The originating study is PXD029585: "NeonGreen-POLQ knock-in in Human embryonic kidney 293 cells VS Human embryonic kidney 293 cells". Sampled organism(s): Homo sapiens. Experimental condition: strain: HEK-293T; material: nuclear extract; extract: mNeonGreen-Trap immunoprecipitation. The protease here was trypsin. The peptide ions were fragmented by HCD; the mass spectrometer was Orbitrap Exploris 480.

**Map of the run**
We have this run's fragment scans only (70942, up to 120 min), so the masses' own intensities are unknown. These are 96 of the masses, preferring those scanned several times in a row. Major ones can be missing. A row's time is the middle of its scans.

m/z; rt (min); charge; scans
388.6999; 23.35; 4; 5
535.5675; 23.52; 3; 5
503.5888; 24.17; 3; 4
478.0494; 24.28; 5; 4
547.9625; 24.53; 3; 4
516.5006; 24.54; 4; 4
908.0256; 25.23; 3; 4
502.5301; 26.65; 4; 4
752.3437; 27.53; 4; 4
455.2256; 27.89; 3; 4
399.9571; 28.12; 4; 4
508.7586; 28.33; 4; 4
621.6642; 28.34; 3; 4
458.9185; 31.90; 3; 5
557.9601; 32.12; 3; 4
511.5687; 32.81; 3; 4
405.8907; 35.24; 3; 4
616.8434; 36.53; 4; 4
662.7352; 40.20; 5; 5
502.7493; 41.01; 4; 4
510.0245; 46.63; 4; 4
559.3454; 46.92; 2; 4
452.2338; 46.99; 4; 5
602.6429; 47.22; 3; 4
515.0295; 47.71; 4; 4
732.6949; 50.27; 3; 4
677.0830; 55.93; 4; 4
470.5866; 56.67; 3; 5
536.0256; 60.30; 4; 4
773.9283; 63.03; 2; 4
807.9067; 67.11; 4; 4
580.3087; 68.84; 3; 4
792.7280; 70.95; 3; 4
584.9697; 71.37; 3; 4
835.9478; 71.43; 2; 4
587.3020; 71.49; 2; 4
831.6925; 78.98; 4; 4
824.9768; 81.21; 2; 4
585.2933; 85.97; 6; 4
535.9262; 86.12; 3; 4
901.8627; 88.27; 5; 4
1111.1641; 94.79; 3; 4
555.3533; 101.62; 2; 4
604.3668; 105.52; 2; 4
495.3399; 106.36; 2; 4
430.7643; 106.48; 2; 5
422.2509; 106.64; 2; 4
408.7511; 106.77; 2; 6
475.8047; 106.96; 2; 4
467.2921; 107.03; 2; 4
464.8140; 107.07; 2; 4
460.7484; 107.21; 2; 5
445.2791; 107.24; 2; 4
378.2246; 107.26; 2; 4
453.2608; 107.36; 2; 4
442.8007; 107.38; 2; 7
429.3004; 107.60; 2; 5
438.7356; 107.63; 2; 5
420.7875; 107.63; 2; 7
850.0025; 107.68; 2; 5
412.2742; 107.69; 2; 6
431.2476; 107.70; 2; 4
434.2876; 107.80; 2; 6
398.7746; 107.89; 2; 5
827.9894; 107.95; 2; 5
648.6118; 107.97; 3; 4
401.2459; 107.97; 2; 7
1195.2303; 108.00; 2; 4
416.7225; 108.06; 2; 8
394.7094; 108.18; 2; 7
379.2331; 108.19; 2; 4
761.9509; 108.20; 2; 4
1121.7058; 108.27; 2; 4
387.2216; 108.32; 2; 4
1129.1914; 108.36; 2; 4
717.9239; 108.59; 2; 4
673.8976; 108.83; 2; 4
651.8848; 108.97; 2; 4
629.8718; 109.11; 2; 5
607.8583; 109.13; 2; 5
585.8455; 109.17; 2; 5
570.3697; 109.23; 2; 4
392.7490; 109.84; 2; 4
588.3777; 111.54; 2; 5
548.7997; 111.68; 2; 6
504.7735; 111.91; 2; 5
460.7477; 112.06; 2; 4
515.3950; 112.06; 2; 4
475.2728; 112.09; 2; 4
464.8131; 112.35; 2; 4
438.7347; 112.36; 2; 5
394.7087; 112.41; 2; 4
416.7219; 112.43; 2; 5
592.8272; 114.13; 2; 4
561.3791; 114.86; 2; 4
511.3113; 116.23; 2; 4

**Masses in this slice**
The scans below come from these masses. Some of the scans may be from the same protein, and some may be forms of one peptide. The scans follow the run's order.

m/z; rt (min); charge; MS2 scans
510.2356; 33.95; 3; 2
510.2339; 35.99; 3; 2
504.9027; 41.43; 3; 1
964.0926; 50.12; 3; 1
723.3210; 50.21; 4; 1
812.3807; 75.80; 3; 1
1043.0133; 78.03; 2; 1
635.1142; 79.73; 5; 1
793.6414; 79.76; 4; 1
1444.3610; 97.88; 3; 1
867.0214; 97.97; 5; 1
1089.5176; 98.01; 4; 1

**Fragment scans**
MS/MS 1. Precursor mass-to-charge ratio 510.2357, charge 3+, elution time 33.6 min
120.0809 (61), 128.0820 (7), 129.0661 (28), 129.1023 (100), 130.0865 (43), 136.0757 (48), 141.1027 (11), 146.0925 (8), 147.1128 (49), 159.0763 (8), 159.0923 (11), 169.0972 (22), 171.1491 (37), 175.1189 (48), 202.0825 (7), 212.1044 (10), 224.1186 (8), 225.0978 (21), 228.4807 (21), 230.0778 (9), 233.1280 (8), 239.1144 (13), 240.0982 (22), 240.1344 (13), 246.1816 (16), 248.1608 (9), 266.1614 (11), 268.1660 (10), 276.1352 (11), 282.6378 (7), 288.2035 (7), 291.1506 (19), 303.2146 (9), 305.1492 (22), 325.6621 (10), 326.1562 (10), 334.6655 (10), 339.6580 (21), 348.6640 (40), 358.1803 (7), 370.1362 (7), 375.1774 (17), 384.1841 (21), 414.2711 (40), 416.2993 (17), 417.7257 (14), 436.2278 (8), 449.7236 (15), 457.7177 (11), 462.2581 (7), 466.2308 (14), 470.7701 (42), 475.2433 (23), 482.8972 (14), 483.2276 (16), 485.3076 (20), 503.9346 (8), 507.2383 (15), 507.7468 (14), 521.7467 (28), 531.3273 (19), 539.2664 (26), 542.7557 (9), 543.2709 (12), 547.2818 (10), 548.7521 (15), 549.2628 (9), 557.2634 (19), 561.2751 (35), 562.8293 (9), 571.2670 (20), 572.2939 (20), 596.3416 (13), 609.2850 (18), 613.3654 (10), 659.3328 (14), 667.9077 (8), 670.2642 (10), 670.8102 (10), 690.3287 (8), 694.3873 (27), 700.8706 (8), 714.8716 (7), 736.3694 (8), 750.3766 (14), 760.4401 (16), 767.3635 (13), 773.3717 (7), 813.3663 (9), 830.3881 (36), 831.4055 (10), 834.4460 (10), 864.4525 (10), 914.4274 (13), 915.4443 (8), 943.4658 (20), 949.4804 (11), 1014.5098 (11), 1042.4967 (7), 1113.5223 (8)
What it could be:
#1 QQMGADGM(+15.99)YDKLR (99%)
Source protein: Paired box protein Pax-6 (PAX6, P26367)
Assigned peaks:
175.1189,y1
288.2035,y2
416.2993,y3
531.3273,y4
266.1614,y4 2+
694.3873,y5
449.7236,y7 2+
507.2383,y8 2+
542.7557,y9 2+
571.2670,y10 2+
834.4460,y7-CH4SO
417.7257,y7-CH4SO 2+
539.2664,y10-CH4SO 2+
239.1144,b2-H2O
240.0982,b2-NH3
670.2642,b7-H2O
136.0757,imm(Y)
Likely co-fragmented peptide: VVDNSALGNSPYHR [z=3] - y3 475.2433, y4 572.2939, y6 773.3717, y7 830.3881, y9 1014.5098

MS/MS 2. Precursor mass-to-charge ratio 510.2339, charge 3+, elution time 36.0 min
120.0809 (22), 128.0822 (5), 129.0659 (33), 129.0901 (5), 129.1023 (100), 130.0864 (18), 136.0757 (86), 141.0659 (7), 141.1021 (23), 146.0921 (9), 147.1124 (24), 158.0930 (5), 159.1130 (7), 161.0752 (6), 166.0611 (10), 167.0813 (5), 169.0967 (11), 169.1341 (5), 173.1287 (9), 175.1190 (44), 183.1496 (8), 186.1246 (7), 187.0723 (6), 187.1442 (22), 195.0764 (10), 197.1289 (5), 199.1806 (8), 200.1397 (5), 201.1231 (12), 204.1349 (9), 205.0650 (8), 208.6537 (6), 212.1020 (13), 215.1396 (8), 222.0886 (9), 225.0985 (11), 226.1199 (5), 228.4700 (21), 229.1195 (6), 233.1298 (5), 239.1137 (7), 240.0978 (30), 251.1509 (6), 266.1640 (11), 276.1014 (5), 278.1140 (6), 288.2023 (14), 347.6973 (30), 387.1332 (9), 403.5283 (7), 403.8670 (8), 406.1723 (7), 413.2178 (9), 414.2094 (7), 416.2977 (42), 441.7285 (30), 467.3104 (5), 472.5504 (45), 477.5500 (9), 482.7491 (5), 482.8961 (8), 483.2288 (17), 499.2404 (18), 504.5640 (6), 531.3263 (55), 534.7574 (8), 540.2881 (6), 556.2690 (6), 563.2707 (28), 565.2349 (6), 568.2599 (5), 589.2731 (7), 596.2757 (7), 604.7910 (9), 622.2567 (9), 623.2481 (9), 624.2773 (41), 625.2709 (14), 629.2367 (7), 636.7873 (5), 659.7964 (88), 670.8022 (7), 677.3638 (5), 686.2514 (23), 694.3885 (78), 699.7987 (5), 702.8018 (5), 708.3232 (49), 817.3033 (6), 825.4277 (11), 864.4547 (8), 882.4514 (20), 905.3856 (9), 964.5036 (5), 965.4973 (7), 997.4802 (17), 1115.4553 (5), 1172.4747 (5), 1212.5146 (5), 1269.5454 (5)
Same precursor as scan 1, but 2 min later. A modification may sit on another residue here, which would move the fragments between the two sites. The peaks in common include that scan's y1, y2, y3, y4, y4 2+ and y5.
What it could be:
#1 QQM(+15.99)GADGMYDKLR (99%)
Source protein: Paired box protein Pax-6 (PAX6, P26367)
Assigned peaks:
175.1190,y1
288.2023,y2
416.2977,y3
208.6537,y3 2+
531.3263,y4
266.1640,y4 2+
694.3885,y5
347.6973,y5 2+
825.4277,y6
413.2178,y6 2+
882.4514,y7
441.7285,y7 2+
997.4802,y8
499.2404,y8 2+
534.7574,y9 2+
563.2707,y10 2+
636.7873,y11 2+
158.0930,y1-NH3
200.1397,y3-NH3 2+
677.3638,y5-NH3
604.7910,y11-CH4SO 2+
239.1137,b2-H2O
240.0978,b2-NH3
387.1332,b3-NH3
629.2367,b6-H2O
686.2514,b7-H2O
817.3033,b8-H2O
504.5640,precursor-NH3 3+
129.0659,int GA
187.0723,int AD
205.0650,int M(+15.99)G
276.1014,int QM(+15.99)
136.0757,imm(Y)

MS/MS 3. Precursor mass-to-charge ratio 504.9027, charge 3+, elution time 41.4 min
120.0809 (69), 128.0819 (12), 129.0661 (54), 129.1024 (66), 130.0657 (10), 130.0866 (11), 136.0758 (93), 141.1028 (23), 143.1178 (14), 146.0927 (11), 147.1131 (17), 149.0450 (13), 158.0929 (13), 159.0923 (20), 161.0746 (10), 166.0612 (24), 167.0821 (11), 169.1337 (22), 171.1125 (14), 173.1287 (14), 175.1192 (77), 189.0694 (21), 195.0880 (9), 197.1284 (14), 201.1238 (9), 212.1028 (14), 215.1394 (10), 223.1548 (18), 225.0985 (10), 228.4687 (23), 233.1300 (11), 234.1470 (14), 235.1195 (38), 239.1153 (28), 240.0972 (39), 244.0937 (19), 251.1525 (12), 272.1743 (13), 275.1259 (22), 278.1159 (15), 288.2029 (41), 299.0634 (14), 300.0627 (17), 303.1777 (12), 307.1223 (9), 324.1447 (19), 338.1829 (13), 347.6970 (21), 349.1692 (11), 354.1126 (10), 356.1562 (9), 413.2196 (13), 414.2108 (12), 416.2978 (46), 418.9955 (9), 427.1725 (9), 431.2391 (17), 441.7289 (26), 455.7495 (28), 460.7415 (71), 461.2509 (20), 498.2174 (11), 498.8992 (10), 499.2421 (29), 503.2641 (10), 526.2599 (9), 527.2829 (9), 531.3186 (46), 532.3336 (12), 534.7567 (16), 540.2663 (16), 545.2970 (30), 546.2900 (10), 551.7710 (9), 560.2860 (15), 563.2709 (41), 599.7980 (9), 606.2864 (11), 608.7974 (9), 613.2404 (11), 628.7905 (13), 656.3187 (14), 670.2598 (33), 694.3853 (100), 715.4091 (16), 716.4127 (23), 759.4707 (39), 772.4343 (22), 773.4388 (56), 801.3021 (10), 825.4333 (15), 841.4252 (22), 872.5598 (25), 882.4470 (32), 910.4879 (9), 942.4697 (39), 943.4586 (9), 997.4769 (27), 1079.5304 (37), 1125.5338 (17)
Relative to scan 2, this peptide measures about 15.99 Da lighter. The peaks in common include that scan's y6, y6 2+, y7, y7 2+, y8, y8 2+, y9 2+ and y10 2+. Shifted by that mass, divided by the ion's charge: scan 2's y11 2+ to 628.7905.
What it could be:
#1 QQMGADGMYDKLR (99%)
Source protein: Paired box protein Pax-6 (PAX6, P26367)
Assigned peaks:
175.1192,y1
288.2029,y2
416.2978,y3
531.3186,y4
694.3853,y5
347.6970,y5 2+
825.4333,y6
413.2196,y6 2+
882.4470,y7
441.7289,y7 2+
997.4769,y8
499.2421,y8 2+
534.7567,y9 2+
1125.5338,y10
563.2709,y10 2+
628.7905,y11 2+
158.0929,y1-NH3
239.1153,b2-H2O
240.0972,b2-NH3
427.1725,b4-H2O
498.2174,b5-H2O
670.2598,b7-H2O
801.3021,b8-H2O
498.8992,precursor-H2O 3+
244.0937,int GAD
136.0758,imm(Y)

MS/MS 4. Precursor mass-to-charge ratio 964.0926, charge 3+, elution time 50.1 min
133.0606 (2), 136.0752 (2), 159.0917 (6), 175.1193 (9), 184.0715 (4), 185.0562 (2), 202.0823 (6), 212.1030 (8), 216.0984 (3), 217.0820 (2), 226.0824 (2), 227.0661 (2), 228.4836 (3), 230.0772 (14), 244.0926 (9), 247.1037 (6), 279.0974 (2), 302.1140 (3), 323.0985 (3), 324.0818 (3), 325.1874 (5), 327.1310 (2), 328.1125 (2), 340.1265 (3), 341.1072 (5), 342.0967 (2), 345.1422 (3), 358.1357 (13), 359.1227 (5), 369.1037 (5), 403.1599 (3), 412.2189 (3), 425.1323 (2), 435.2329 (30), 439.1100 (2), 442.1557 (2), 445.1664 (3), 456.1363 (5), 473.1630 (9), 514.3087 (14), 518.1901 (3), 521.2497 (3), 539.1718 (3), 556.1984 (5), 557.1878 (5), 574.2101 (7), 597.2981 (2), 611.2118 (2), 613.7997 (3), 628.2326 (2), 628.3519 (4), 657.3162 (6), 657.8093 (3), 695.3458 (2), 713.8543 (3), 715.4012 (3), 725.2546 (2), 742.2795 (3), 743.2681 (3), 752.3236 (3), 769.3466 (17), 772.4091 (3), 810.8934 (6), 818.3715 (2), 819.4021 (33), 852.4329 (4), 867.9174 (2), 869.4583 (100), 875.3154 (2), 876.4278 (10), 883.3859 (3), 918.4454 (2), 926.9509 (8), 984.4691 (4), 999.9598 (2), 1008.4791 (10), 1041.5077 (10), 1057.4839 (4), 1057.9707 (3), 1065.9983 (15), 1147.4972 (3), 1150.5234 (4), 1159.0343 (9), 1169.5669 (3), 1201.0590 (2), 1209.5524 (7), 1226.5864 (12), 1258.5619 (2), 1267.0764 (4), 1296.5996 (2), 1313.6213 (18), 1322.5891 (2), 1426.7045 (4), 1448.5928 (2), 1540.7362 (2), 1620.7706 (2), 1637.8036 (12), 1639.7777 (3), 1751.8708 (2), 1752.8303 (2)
What it could be:
#1 NDQDTWDYTNPNLSGQGDPGSNPNKR (99%)
Source protein: Heterogeneous nuclear ribonucleoprotein L (HNRNPL, P14866)
Assigned peaks:
175.1193,y1
514.3087,y4
628.3519,y5
772.4091,y7
869.4583,y8
435.2329,y8 2+
1041.5077,y10
1169.5669,y11
1226.5864,y12
613.7997,y12 2+
1313.6213,y13
657.3162,y13 2+
1426.7045,y14
713.8543,y14 2+
1540.7362,y15
1637.8036,y16
819.4021,y16 2+
876.4278,y17 2+
926.9509,y18 2+
1008.4791,y19 2+
1065.9983,y20 2+
1159.0343,y21 2+
1209.5524,y22 2+
1267.0764,y23 2+
230.0772,b2
358.1357,b3
473.1630,b4
574.2101,b5
875.3154,b7
852.4329,y8-NH3
1296.5996,y13-NH3
1620.7706,y16-NH3
810.8934,y16-NH3 2+
867.9174,y17-NH3 2+
918.4454,y18-NH3 2+
999.9598,y19-NH3 2+
1057.4839,y20-NH3 2+
1150.5234,y21-NH3 2+
1258.5619,y23-NH3 2+
1322.5891,y24-NH3 2+
340.1265,b3-H2O
341.1072,b3-NH3
456.1363,b4-NH3
556.1984,b5-H2O
557.1878,b5-NH3
742.2795,b6-H2O
743.2681,b6-NH3
202.0823,a2
445.1664,a4
212.1030,int NP
216.0984,int TN
217.0820,int DT
244.0926,int DQ
279.0974,int DY
302.1140,int WD
325.1874,int PNL
327.1310,int GDPG
345.1422,int QDT
359.1227,int DQD
403.1599,int DTW
412.2189,int PNLS
518.1901,int DTWD
597.2981,int PNLSGQ
136.0752,imm(Y)
159.0917,imm(W)

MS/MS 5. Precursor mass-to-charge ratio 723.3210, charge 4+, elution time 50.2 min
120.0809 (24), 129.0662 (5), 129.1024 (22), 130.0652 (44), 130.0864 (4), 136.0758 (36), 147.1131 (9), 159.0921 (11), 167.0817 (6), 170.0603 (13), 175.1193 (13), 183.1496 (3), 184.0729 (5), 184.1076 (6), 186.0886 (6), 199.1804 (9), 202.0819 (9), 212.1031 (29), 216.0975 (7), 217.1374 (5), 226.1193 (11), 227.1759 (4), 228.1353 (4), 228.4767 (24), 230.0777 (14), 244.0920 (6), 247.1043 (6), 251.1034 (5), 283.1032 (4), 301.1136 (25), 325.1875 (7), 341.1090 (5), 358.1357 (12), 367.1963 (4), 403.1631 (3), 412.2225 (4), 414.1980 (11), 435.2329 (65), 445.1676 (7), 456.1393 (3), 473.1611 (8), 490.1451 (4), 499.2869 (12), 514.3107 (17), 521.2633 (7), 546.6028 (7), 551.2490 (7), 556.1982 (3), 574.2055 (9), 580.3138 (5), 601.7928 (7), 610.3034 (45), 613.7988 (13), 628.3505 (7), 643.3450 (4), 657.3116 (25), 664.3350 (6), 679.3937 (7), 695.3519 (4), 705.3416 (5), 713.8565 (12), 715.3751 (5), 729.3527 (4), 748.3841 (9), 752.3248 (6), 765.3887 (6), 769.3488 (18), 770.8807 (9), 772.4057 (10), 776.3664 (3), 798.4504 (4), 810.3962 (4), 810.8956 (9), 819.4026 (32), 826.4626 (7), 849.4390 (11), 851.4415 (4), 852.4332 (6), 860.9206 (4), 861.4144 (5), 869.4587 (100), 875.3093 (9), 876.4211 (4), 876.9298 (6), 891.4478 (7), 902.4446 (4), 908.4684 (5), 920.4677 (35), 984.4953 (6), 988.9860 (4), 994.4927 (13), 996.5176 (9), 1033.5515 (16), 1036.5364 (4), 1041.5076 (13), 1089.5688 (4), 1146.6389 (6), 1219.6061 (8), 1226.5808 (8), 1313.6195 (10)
The same neutral mass as scan 4, at another charge and at about the same time. Recurring here: that scan's y10, y12, y12 2+, y13, y13 2+, y14 2+, y16 2+ and y17 2+.
What it could be:
#1 NDQDTWDYTNPNLSGQGDPGSNPNKR (99%)
Source protein: Heterogeneous nuclear ribonucleoprotein L (HNRNPL, P14866)
Assigned peaks:
175.1193,y1
514.3107,y4
628.3505,y5
715.3751,y6
772.4057,y7
869.4587,y8
435.2329,y8 2+
984.4953,y9
1041.5076,y10
521.2633,y10 2+
1226.5808,y12
613.7988,y12 2+
1313.6195,y13
657.3116,y13 2+
713.8565,y14 2+
770.8807,y15 2+
819.4026,y16 2+
546.6028,y16 3+
876.4211,y17 2+
230.0777,b2
358.1357,b3
473.1611,b4
574.2055,b5
875.3093,b7
851.4415,y8-H2O
852.4332,y8-NH3
705.3416,y14-NH3 2+
810.3962,y16-H2O 2+
810.8956,y16-NH3 2+
341.1090,b3-NH3
456.1393,b4-NH3
556.1982,b5-H2O
202.0819,a2
445.1676,a4
184.1076,int NP-CO
186.0886,int GQ
212.1031,int NP
216.0975,int TN
228.1353,int NL
244.0920,int DQ
301.1136,int QGD
325.1875,int PNL
403.1631,int DTW
136.0758,imm(Y)
159.0921,imm(W)
876.9298,y17 2+ M+1

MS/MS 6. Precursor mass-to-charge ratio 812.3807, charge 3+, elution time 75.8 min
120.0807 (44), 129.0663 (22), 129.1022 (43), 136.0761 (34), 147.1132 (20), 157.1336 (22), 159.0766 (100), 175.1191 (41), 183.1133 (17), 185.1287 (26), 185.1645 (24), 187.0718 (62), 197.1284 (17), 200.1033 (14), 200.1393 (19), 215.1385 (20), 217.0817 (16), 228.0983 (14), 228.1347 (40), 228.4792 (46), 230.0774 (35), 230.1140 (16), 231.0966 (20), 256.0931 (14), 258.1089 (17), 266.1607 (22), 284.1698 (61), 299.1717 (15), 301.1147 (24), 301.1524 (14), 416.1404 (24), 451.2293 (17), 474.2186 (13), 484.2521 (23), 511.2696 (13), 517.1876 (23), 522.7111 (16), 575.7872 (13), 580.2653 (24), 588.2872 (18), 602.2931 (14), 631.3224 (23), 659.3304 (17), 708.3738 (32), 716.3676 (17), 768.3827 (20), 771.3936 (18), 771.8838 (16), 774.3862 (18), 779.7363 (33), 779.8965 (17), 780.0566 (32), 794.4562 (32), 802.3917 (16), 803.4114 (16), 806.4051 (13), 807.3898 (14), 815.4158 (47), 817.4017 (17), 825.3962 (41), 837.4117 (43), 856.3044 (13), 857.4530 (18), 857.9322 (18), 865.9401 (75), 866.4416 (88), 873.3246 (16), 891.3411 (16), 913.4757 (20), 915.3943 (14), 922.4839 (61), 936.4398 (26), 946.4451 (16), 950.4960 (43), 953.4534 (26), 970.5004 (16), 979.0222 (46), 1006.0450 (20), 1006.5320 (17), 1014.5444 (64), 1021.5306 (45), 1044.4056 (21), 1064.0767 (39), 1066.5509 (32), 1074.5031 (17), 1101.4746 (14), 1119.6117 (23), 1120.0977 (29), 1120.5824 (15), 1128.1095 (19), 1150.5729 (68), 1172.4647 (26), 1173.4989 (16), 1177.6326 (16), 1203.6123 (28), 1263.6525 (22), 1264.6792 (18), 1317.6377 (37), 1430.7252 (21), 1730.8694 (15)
What it could be:
#1 NRTS(+79.97)FTQEQIEALEKEFER (65%)
#2 NRT(+79.97)SFTQEQIEALEKEFER (15%)
#3 NRTSFT(+79.97)QEQIEALEKEFER (15%)
Positional isomers that this scan does not fully resolve.
Source protein: Paired box protein Pax-6 (PAX6, P26367)
Assigned peaks under the best match:
175.1191,y1
451.2293,y3
580.2653,y4
708.3738,y5
837.4117,y6
950.4960,y7
1021.5306,y8
511.2696,y8 2+
1150.5729,y9
575.7872,y9 2+
1263.6525,y10
1044.4056,b8
522.7111,b8 2+
1172.4647,b9
866.4416,y14-H2O 2+
588.2872,b5-H3PO4
817.4017,b7-H3PO4
946.4451,b8-H3PO4
1074.5031,b9-H3PO4
120.0807,imm(F)

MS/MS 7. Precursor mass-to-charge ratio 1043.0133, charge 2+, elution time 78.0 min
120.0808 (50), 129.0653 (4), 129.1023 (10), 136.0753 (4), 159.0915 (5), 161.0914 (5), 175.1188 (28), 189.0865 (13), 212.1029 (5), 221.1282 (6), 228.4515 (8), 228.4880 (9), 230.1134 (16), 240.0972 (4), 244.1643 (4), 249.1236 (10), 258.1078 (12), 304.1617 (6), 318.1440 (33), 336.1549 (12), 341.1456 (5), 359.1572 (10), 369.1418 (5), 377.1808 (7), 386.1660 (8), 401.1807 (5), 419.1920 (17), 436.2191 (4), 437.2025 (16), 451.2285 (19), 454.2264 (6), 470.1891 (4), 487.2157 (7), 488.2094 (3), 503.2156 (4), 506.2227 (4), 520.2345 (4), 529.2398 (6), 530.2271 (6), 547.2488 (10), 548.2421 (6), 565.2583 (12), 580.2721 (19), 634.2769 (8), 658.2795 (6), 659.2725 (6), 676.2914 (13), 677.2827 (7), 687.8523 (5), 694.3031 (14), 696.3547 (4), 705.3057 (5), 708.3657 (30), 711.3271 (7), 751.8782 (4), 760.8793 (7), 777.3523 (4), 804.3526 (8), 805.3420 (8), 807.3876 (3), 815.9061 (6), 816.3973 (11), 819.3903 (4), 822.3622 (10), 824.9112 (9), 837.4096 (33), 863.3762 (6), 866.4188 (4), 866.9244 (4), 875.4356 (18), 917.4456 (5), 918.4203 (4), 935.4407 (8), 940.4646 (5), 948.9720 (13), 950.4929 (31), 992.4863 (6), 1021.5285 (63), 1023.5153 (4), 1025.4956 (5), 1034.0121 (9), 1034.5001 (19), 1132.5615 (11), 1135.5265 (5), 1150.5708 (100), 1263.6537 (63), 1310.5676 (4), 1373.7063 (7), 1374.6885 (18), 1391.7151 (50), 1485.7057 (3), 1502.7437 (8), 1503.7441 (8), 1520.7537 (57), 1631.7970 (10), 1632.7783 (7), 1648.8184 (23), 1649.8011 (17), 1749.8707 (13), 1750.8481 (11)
What it could be:
#1 TSFTQEQIEALEKEFER (99%)
Source protein: Paired box protein Pax-6 (PAX6, P26367)
Assigned peaks:
175.1188,y1
304.1617,y2
451.2285,y3
580.2721,y4
708.3657,y5
837.4096,y6
950.4929,y7
1021.5285,y8
1150.5708,y9
1263.6537,y10
1391.7151,y11
696.3547,y11 2+
1520.7537,y12
760.8793,y12 2+
1648.8184,y13
824.9112,y13 2+
1749.8707,y14
875.4356,y14 2+
948.9720,y15 2+
992.4863,y16 2+
189.0865,b2
336.1549,b3
437.2025,b4
565.2583,b5
694.3031,b6
822.3622,b7
935.4407,b8
1135.5265,b10
1132.5615,y9-H2O
1373.7063,y11-H2O
1374.6885,y11-NH3
687.8523,y11-NH3 2+
1502.7437,y12-H2O
751.8782,y12-H2O 2+
1631.7970,y13-NH3
815.9061,y13-H2O 2+
816.3973,y13-NH3 2+
866.9244,y14-NH3 2+
940.4646,y15-NH3 2+
318.1440,b3-H2O
419.1920,b4-H2O
547.2488,b5-H2O
676.2914,b6-H2O
677.2827,b6-NH3
804.3526,b7-H2O
805.3420,b7-NH3
918.4203,b8-NH3
161.0914,a2
1034.0121,precursor-H2O 2+
1034.5001,precursor-NH3 2+
212.1029,int TQ-H2O
221.1282,int FT-CO
230.1134,int TQ
240.0972,int QE-H2O
249.1236,int FT
258.1078,int QE
341.1456,int TQE-H2O
359.1572,int TQE
377.1808,int FTQ
386.1660,int QEQ
487.2157,int TQEQ
506.2227,int FTQE
120.0808,imm(F)
1503.7441,y12-H2O M+1

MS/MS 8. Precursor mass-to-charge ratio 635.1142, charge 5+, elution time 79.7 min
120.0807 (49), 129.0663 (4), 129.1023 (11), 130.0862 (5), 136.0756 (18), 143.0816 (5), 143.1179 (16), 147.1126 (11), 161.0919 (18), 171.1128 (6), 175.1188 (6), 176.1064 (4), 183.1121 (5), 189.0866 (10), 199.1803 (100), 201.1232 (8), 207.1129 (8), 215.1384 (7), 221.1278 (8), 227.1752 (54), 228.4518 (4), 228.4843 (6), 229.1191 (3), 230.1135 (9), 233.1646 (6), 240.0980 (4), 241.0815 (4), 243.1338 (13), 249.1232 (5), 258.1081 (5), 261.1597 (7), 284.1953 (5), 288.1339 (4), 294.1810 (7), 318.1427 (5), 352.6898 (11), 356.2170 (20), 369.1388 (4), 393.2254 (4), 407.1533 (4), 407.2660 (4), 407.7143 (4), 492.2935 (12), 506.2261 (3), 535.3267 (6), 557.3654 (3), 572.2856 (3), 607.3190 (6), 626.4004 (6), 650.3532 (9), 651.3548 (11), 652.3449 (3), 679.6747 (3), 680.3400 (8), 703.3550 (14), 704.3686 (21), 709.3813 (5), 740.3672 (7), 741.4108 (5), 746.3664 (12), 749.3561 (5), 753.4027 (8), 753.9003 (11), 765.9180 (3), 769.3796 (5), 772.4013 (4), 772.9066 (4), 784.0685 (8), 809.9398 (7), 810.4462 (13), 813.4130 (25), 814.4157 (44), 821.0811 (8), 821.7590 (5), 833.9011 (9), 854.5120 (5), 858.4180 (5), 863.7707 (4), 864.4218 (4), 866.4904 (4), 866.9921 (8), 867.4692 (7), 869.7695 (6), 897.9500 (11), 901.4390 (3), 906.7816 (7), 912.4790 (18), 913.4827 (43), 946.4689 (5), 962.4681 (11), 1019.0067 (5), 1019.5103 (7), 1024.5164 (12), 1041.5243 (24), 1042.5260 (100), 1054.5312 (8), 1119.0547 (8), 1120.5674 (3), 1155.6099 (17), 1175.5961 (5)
What it could be:
#1 TSFTQEQIEALEKEFERTHYPDVFAR (99%)
Source protein: Paired box protein Pax-6 (PAX6, P26367)
Assigned peaks:
175.1188,y1
393.2254,y3
492.2935,y4
607.3190,y5
704.3686,y6
352.6898,y6 2+
769.3796,y12 2+
833.9011,y13 2+
897.9500,y14 2+
962.4681,y15 2+
1019.0067,y16 2+
679.6747,y16 3+
1054.5312,y17 2+
703.3550,y17 3+
1119.0547,y18 2+
746.3664,y18 3+
1175.5961,y19 2+
784.0685,y19 3+
869.7695,y21 3+
189.0866,b2
318.1427,b3-H2O
161.0919,a2
506.2261,int FTQE
120.0807,imm(F)
136.0756,imm(Y)
1019.5103,y16 2+ M+1
Likely co-fragmented peptide: LLEVYDQLFK [z=2] - y1 147.1126, b2 227.1752, y2 294.1810, b3 356.2170, y3 407.2660, y4 535.3267, y5 650.3532, y6 813.4130, y7 912.4790, y8 1041.5243

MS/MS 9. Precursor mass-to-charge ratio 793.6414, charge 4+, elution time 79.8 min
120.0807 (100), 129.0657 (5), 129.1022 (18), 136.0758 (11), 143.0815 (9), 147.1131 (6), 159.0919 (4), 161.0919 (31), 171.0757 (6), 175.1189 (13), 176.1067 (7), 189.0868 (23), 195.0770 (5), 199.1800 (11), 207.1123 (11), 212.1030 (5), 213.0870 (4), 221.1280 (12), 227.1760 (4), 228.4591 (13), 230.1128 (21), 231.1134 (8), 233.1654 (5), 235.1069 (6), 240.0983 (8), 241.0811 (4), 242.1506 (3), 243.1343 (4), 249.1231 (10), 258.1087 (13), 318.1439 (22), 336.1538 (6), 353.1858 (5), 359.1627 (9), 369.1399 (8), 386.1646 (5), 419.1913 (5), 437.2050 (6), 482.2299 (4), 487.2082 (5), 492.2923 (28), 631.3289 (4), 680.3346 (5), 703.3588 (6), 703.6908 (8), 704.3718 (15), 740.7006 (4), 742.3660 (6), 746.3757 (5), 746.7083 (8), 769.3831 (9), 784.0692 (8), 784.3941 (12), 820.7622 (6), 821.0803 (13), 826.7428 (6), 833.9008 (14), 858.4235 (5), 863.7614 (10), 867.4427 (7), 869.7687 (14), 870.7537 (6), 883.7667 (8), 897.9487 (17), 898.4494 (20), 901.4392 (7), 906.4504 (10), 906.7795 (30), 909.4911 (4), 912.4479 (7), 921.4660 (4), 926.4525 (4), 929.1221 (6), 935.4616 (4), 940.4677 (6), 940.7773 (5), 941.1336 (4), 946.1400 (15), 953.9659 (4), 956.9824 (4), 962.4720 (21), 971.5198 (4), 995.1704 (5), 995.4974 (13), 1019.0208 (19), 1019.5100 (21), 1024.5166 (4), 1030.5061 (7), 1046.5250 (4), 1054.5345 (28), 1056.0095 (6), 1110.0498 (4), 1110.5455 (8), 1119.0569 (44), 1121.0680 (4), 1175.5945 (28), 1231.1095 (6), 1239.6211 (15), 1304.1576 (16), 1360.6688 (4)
Same neutral mass as scan 8, in a different charge state and at about the same time. Recurring here: that scan's y16 2+, y17 2+, y17 3+, y18 2+, y18 3+, y19 2+, y19 3+ and y21 3+.
What it could be:
#1 TSFTQEQIEALEKEFERTHYPDVFAR (99%)
Source protein: Paired box protein Pax-6 (PAX6, P26367)
Assigned peaks:
175.1189,y1
492.2923,y4
704.3718,y6
867.4427,y7
631.3289,y10 2+
769.3831,y12 2+
833.9008,y13 2+
897.9487,y14 2+
962.4720,y15 2+
1019.0208,y16 2+
1054.5345,y17 2+
703.3588,y17 3+
1119.0569,y18 2+
746.3757,y18 3+
1175.5945,y19 2+
784.0692,y19 3+
1239.6211,y20 2+
826.7428,y20 3+
1304.1576,y21 2+
869.7687,y21 3+
912.4479,y22 3+
946.1400,y23 3+
995.1704,y24 3+
189.0868,b2
336.1538,b3
437.2050,b4
935.4616,b8
953.9659,y15-NH3 2+
1110.0498,y18-H2O 2+
1110.5455,y18-NH3 2+
1231.1095,y20-NH3 2+
171.0757,b2-H2O
318.1439,b3-H2O
419.1913,b4-H2O
161.0919,a2
207.1123,int SF-CO
212.1030,int TQ-H2O
213.0870,int PD
221.1280,int FT-CO
230.1128,int TQ
231.1134,int FT-H2O
235.1069,int SF
240.0983,int QE-H2O
242.1506,int QI
243.1343,int IE
249.1231,int FT
258.1087,int QE
120.0807,imm(F)
136.0758,imm(Y)
703.6908,y17 3+ M+1
746.7083,y18 3+ M+1
898.4494,y14 2+ M+1
995.4974,y24 3+ M+1

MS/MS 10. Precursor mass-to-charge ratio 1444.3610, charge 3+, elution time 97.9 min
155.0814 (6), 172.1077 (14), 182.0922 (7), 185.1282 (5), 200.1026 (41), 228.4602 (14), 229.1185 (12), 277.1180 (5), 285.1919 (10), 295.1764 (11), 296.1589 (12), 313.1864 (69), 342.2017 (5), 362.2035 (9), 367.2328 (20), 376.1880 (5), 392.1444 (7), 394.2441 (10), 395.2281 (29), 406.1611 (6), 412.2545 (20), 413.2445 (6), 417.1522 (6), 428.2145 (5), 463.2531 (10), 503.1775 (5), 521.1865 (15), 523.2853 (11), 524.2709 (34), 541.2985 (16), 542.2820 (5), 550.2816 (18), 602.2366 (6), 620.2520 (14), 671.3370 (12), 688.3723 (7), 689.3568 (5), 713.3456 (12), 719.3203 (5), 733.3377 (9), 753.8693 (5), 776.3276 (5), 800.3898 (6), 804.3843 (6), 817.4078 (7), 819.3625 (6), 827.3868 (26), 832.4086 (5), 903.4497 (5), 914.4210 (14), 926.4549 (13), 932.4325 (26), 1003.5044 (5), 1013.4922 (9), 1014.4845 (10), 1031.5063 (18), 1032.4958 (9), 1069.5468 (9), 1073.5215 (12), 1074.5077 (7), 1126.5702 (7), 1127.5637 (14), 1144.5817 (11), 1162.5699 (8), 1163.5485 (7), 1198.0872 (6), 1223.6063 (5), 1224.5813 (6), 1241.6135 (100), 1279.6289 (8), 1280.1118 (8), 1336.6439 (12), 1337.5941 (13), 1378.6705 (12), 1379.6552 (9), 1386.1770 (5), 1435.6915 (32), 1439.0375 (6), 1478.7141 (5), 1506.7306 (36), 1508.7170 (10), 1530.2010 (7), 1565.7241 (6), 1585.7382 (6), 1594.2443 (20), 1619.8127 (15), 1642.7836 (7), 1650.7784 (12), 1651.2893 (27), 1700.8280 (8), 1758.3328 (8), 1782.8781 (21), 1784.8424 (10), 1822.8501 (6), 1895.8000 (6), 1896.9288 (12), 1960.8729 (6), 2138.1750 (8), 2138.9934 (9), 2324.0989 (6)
What it could be:
#1 QALVEFEDVLGACNAVNYAADNQIYIAGHPAFVNYSTSQK (99%)
Source protein: Heterogeneous nuclear ribonucleoprotein L (HNRNPL, P14866)
Assigned peaks:
362.2035,y3
463.2531,y4
550.2816,y5
713.3456,y6
827.3868,y7
926.4549,y8
1073.5215,y9
1241.6135,y11
1378.6705,y12
1435.6915,y13
1506.7306,y14
753.8693,y14 2+
1619.8127,y15
1782.8781,y16
1069.5468,y19 2+
1162.5699,y21 2+
1198.0872,y22 2+
1279.6289,y23 2+
1336.6439,y24 2+
1386.1770,y25 2+
1478.7141,y27 2+
1530.2010,y28 2+
1565.7241,y29 2+
1650.7784,y31 2+
200.1026,b2
313.1864,b3
412.2545,b4
541.2985,b5
688.3723,b6
817.4078,b7
932.4325,b8
1031.5063,b9
1144.5817,b10
1594.2443,b30 2+
1223.6063,y11-H2O
1224.5813,y11-NH3
1003.5044,y18-H2O 2+
182.0922,b2-H2O
295.1764,b3-H2O
296.1589,b3-NH3
394.2441,b4-H2O
395.2281,b4-NH3
523.2853,b5-H2O
524.2709,b5-NH3
671.3370,b6-NH3
800.3898,b7-NH3
914.4210,b8-H2O
1013.4922,b9-H2O
1014.4845,b9-NH3
1126.5702,b10-H2O
1127.5637,b10-NH3
1642.7836,b16-NH3
1585.7382,b30-NH3 2+
172.1077,a2
285.1919,a3
185.1282,int AL
229.1185,int VE
277.1180,int EF
342.2017,int LVE
376.1880,int VEF
392.1444,int FED
406.1611,int EFE
521.1865,int EFED
1651.2893,y31 2+ M+1

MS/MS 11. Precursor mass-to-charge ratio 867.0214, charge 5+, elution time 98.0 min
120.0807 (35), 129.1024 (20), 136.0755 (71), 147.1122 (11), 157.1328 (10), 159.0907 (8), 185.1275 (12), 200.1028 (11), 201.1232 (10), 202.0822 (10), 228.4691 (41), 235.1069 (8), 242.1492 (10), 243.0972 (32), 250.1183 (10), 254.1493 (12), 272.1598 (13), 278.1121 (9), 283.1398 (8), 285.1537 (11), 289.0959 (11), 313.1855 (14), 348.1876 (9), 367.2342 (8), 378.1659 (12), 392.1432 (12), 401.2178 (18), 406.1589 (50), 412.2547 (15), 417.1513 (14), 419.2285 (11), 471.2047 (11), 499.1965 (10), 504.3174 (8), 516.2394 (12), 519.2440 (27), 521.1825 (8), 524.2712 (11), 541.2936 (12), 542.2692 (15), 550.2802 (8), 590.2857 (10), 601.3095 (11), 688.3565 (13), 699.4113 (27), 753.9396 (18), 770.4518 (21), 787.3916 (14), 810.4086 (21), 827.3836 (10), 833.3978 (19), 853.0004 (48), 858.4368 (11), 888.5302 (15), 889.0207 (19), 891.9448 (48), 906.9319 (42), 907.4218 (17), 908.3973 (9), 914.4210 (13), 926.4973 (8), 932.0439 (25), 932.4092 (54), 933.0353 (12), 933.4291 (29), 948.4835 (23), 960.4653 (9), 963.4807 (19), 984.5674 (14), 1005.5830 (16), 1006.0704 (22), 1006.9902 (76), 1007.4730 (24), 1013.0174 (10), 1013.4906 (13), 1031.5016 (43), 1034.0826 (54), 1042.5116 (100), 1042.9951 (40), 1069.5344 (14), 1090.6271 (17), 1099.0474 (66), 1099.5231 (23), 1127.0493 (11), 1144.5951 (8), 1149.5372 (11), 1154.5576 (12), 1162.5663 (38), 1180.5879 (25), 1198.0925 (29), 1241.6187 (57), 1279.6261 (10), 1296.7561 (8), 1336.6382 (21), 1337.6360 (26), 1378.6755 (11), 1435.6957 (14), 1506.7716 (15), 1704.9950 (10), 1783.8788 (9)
The same neutral mass as scan 10, in a different charge state and at about the same time. Shared peaks include that scan's y11, y12, y13, y19 2+, y21 2+, y22 2+, y23 2+ and y24 2+.
What it could be:
#1 QALVEFEDVLGACNAVNYAADNQIYIAGHPAFVNYSTSQK (98%)
Source protein: Heterogeneous nuclear ribonucleoprotein L (HNRNPL, P14866)
Assigned peaks:
147.1122,y1
550.2802,y5
827.3836,y7
1241.6187,y11
1378.6755,y12
1435.6957,y13
810.4086,y15 2+
891.9448,y16 2+
948.4835,y17 2+
1069.5344,y19 2+
1127.0493,y20 2+
1162.5663,y21 2+
1198.0925,y22 2+
1279.6261,y23 2+
1336.6382,y24 2+
200.1028,b2
313.1855,b3
412.2547,b4
541.2936,b5
688.3565,b6
1031.5016,b9
1144.5951,b10
129.1024,y1-H2O
524.2712,b5-NH3
914.4210,b8-H2O
1013.4906,b9-H2O
242.1492,int LGA
285.1537,int NAV
289.0959,int ACN
392.1432,int FED
406.1589,int EFE
120.0807,imm(F)
136.0755,imm(Y)
Likely co-fragmented peptide: ALSFLGFSAPTPIQALTLAPAIRDK [z=3] - b2 185.1275, b3 272.1598, b4 419.2285, y6 699.4113, y7 770.4518, y12 1296.7561, y16 1704.9950

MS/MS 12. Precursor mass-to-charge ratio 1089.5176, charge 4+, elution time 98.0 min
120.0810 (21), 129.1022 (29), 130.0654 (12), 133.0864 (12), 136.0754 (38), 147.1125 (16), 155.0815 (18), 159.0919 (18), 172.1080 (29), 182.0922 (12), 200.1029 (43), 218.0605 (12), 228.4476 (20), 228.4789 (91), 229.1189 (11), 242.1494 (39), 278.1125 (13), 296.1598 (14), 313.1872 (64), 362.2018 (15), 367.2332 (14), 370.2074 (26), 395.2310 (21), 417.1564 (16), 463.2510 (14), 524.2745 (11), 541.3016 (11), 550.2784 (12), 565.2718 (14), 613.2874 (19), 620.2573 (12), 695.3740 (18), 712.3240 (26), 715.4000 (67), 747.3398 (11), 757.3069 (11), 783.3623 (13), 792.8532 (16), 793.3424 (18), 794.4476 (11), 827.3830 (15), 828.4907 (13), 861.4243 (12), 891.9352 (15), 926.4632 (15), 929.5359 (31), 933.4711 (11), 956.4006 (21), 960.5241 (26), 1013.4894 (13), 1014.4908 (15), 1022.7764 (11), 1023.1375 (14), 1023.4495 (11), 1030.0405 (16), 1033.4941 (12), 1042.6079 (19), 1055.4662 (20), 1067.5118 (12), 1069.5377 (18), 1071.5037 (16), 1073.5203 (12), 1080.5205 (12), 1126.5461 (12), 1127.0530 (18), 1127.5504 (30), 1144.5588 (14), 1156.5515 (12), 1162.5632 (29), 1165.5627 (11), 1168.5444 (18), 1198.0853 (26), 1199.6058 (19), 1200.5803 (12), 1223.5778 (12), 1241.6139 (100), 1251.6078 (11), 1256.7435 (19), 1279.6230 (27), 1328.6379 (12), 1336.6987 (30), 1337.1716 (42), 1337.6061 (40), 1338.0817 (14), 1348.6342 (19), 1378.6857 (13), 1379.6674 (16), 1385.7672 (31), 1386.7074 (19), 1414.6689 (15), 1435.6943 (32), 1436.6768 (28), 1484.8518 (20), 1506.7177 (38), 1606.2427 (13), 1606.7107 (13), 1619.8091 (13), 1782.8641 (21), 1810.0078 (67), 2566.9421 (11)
Relative to scan 11, the neutral mass is about 23.97 Da heavier. Shared peaks include that scan's y12, y13, y16 2+, y19 2+, y20 2+, y21 2+, y22 2+ and y23 2+. Shifted by that mass: scan 11's b9 to 1055.4662, b10 to 1168.5444.
What it could be:
#1 QALVEFEDVLGACNAVNYAADNQIYIAGHPAFVNYSTSQK and an aluminium ion in place of three protons (+23.958 Da), position not fixed by the fragments (90%)
Source protein: Heterogeneous nuclear ribonucleoprotein L (HNRNPL, P14866)
Assigned peaks:
147.1125,y1
362.2018,y3
463.2510,y4
550.2784,y5
827.3830,y7
926.4632,y8
1073.5203,y9
1144.5588,y10
1241.6139,y11
1378.6857,y12
1435.6943,y13
1506.7177,y14
1619.8091,y15
1782.8641,y16
891.9352,y16 2+
1069.5377,y19 2+
1127.0530,y20 2+
1162.5632,y21 2+
1198.0853,y22 2+
1279.6230,y23 2+
200.1029,b2
313.1872,b3
541.3016,b5
956.4006,b8
1055.4662,b9
1168.5444,b10
1606.2427,b30 2+
129.1022,y1-H2O
1126.5461,y10-H2O
1127.5504,y10-NH3
182.0922,b2-H2O
296.1598,b3-NH3
395.2310,b4-NH3
524.2745,b5-NH3
172.1080,a2
242.1494,int LGA
120.0810,imm(F)
136.0754,imm(Y)

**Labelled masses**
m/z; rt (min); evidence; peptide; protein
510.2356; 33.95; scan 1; QQMGADGM(+15.99)YDKLR; PAX6
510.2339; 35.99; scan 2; QQM(+15.99)GADGMYDKLR; PAX6
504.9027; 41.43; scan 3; QQMGADGMYDKLR; PAX6
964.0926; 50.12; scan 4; NDQDTWDYTNPNLSGQGDPGSNPNKR; HNRNPL
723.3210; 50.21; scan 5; NDQDTWDYTNPNLSGQGDPGSNPNKR; HNRNPL
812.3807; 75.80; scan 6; NRTS(+79.97)FTQEQIEALEKEFER (site uncertain); PAX6
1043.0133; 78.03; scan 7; TSFTQEQIEALEKEFER; PAX6
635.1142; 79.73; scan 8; TSFTQEQIEALEKEFERTHYPDVFAR; PAX6
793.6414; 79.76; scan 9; TSFTQEQIEALEKEFERTHYPDVFAR; PAX6
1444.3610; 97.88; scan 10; QALVEFEDVLGACNAVNYAADNQIYIAGHPAFVNYSTSQK; HNRNPL
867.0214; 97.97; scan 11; QALVEFEDVLGACNAVNYAADNQIYIAGHPAFVNYSTSQK; HNRNPL
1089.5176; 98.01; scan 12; QALVEFEDVLGACNAVNYAADNQIYIAGHPAFVNYSTSQK with an aluminium ion in place of three protons (+23.958 Da) (unlocalised); HNRNPL

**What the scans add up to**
- Scans 1, 2, 3, 6, 7, 8 and 9: 4 peptides of Paired box protein Pax-6 (PAX6, P26367). These scans cover residues 135-147 and 213-240 of its 422 residues.
- Scans 4, 5, 10, 11 and 12: 2 peptides of Heterogeneous nuclear ribonucleoprotein L (HNRNPL, P14866). These scans cover residues 139-178 and 278-303 of its 589 residues.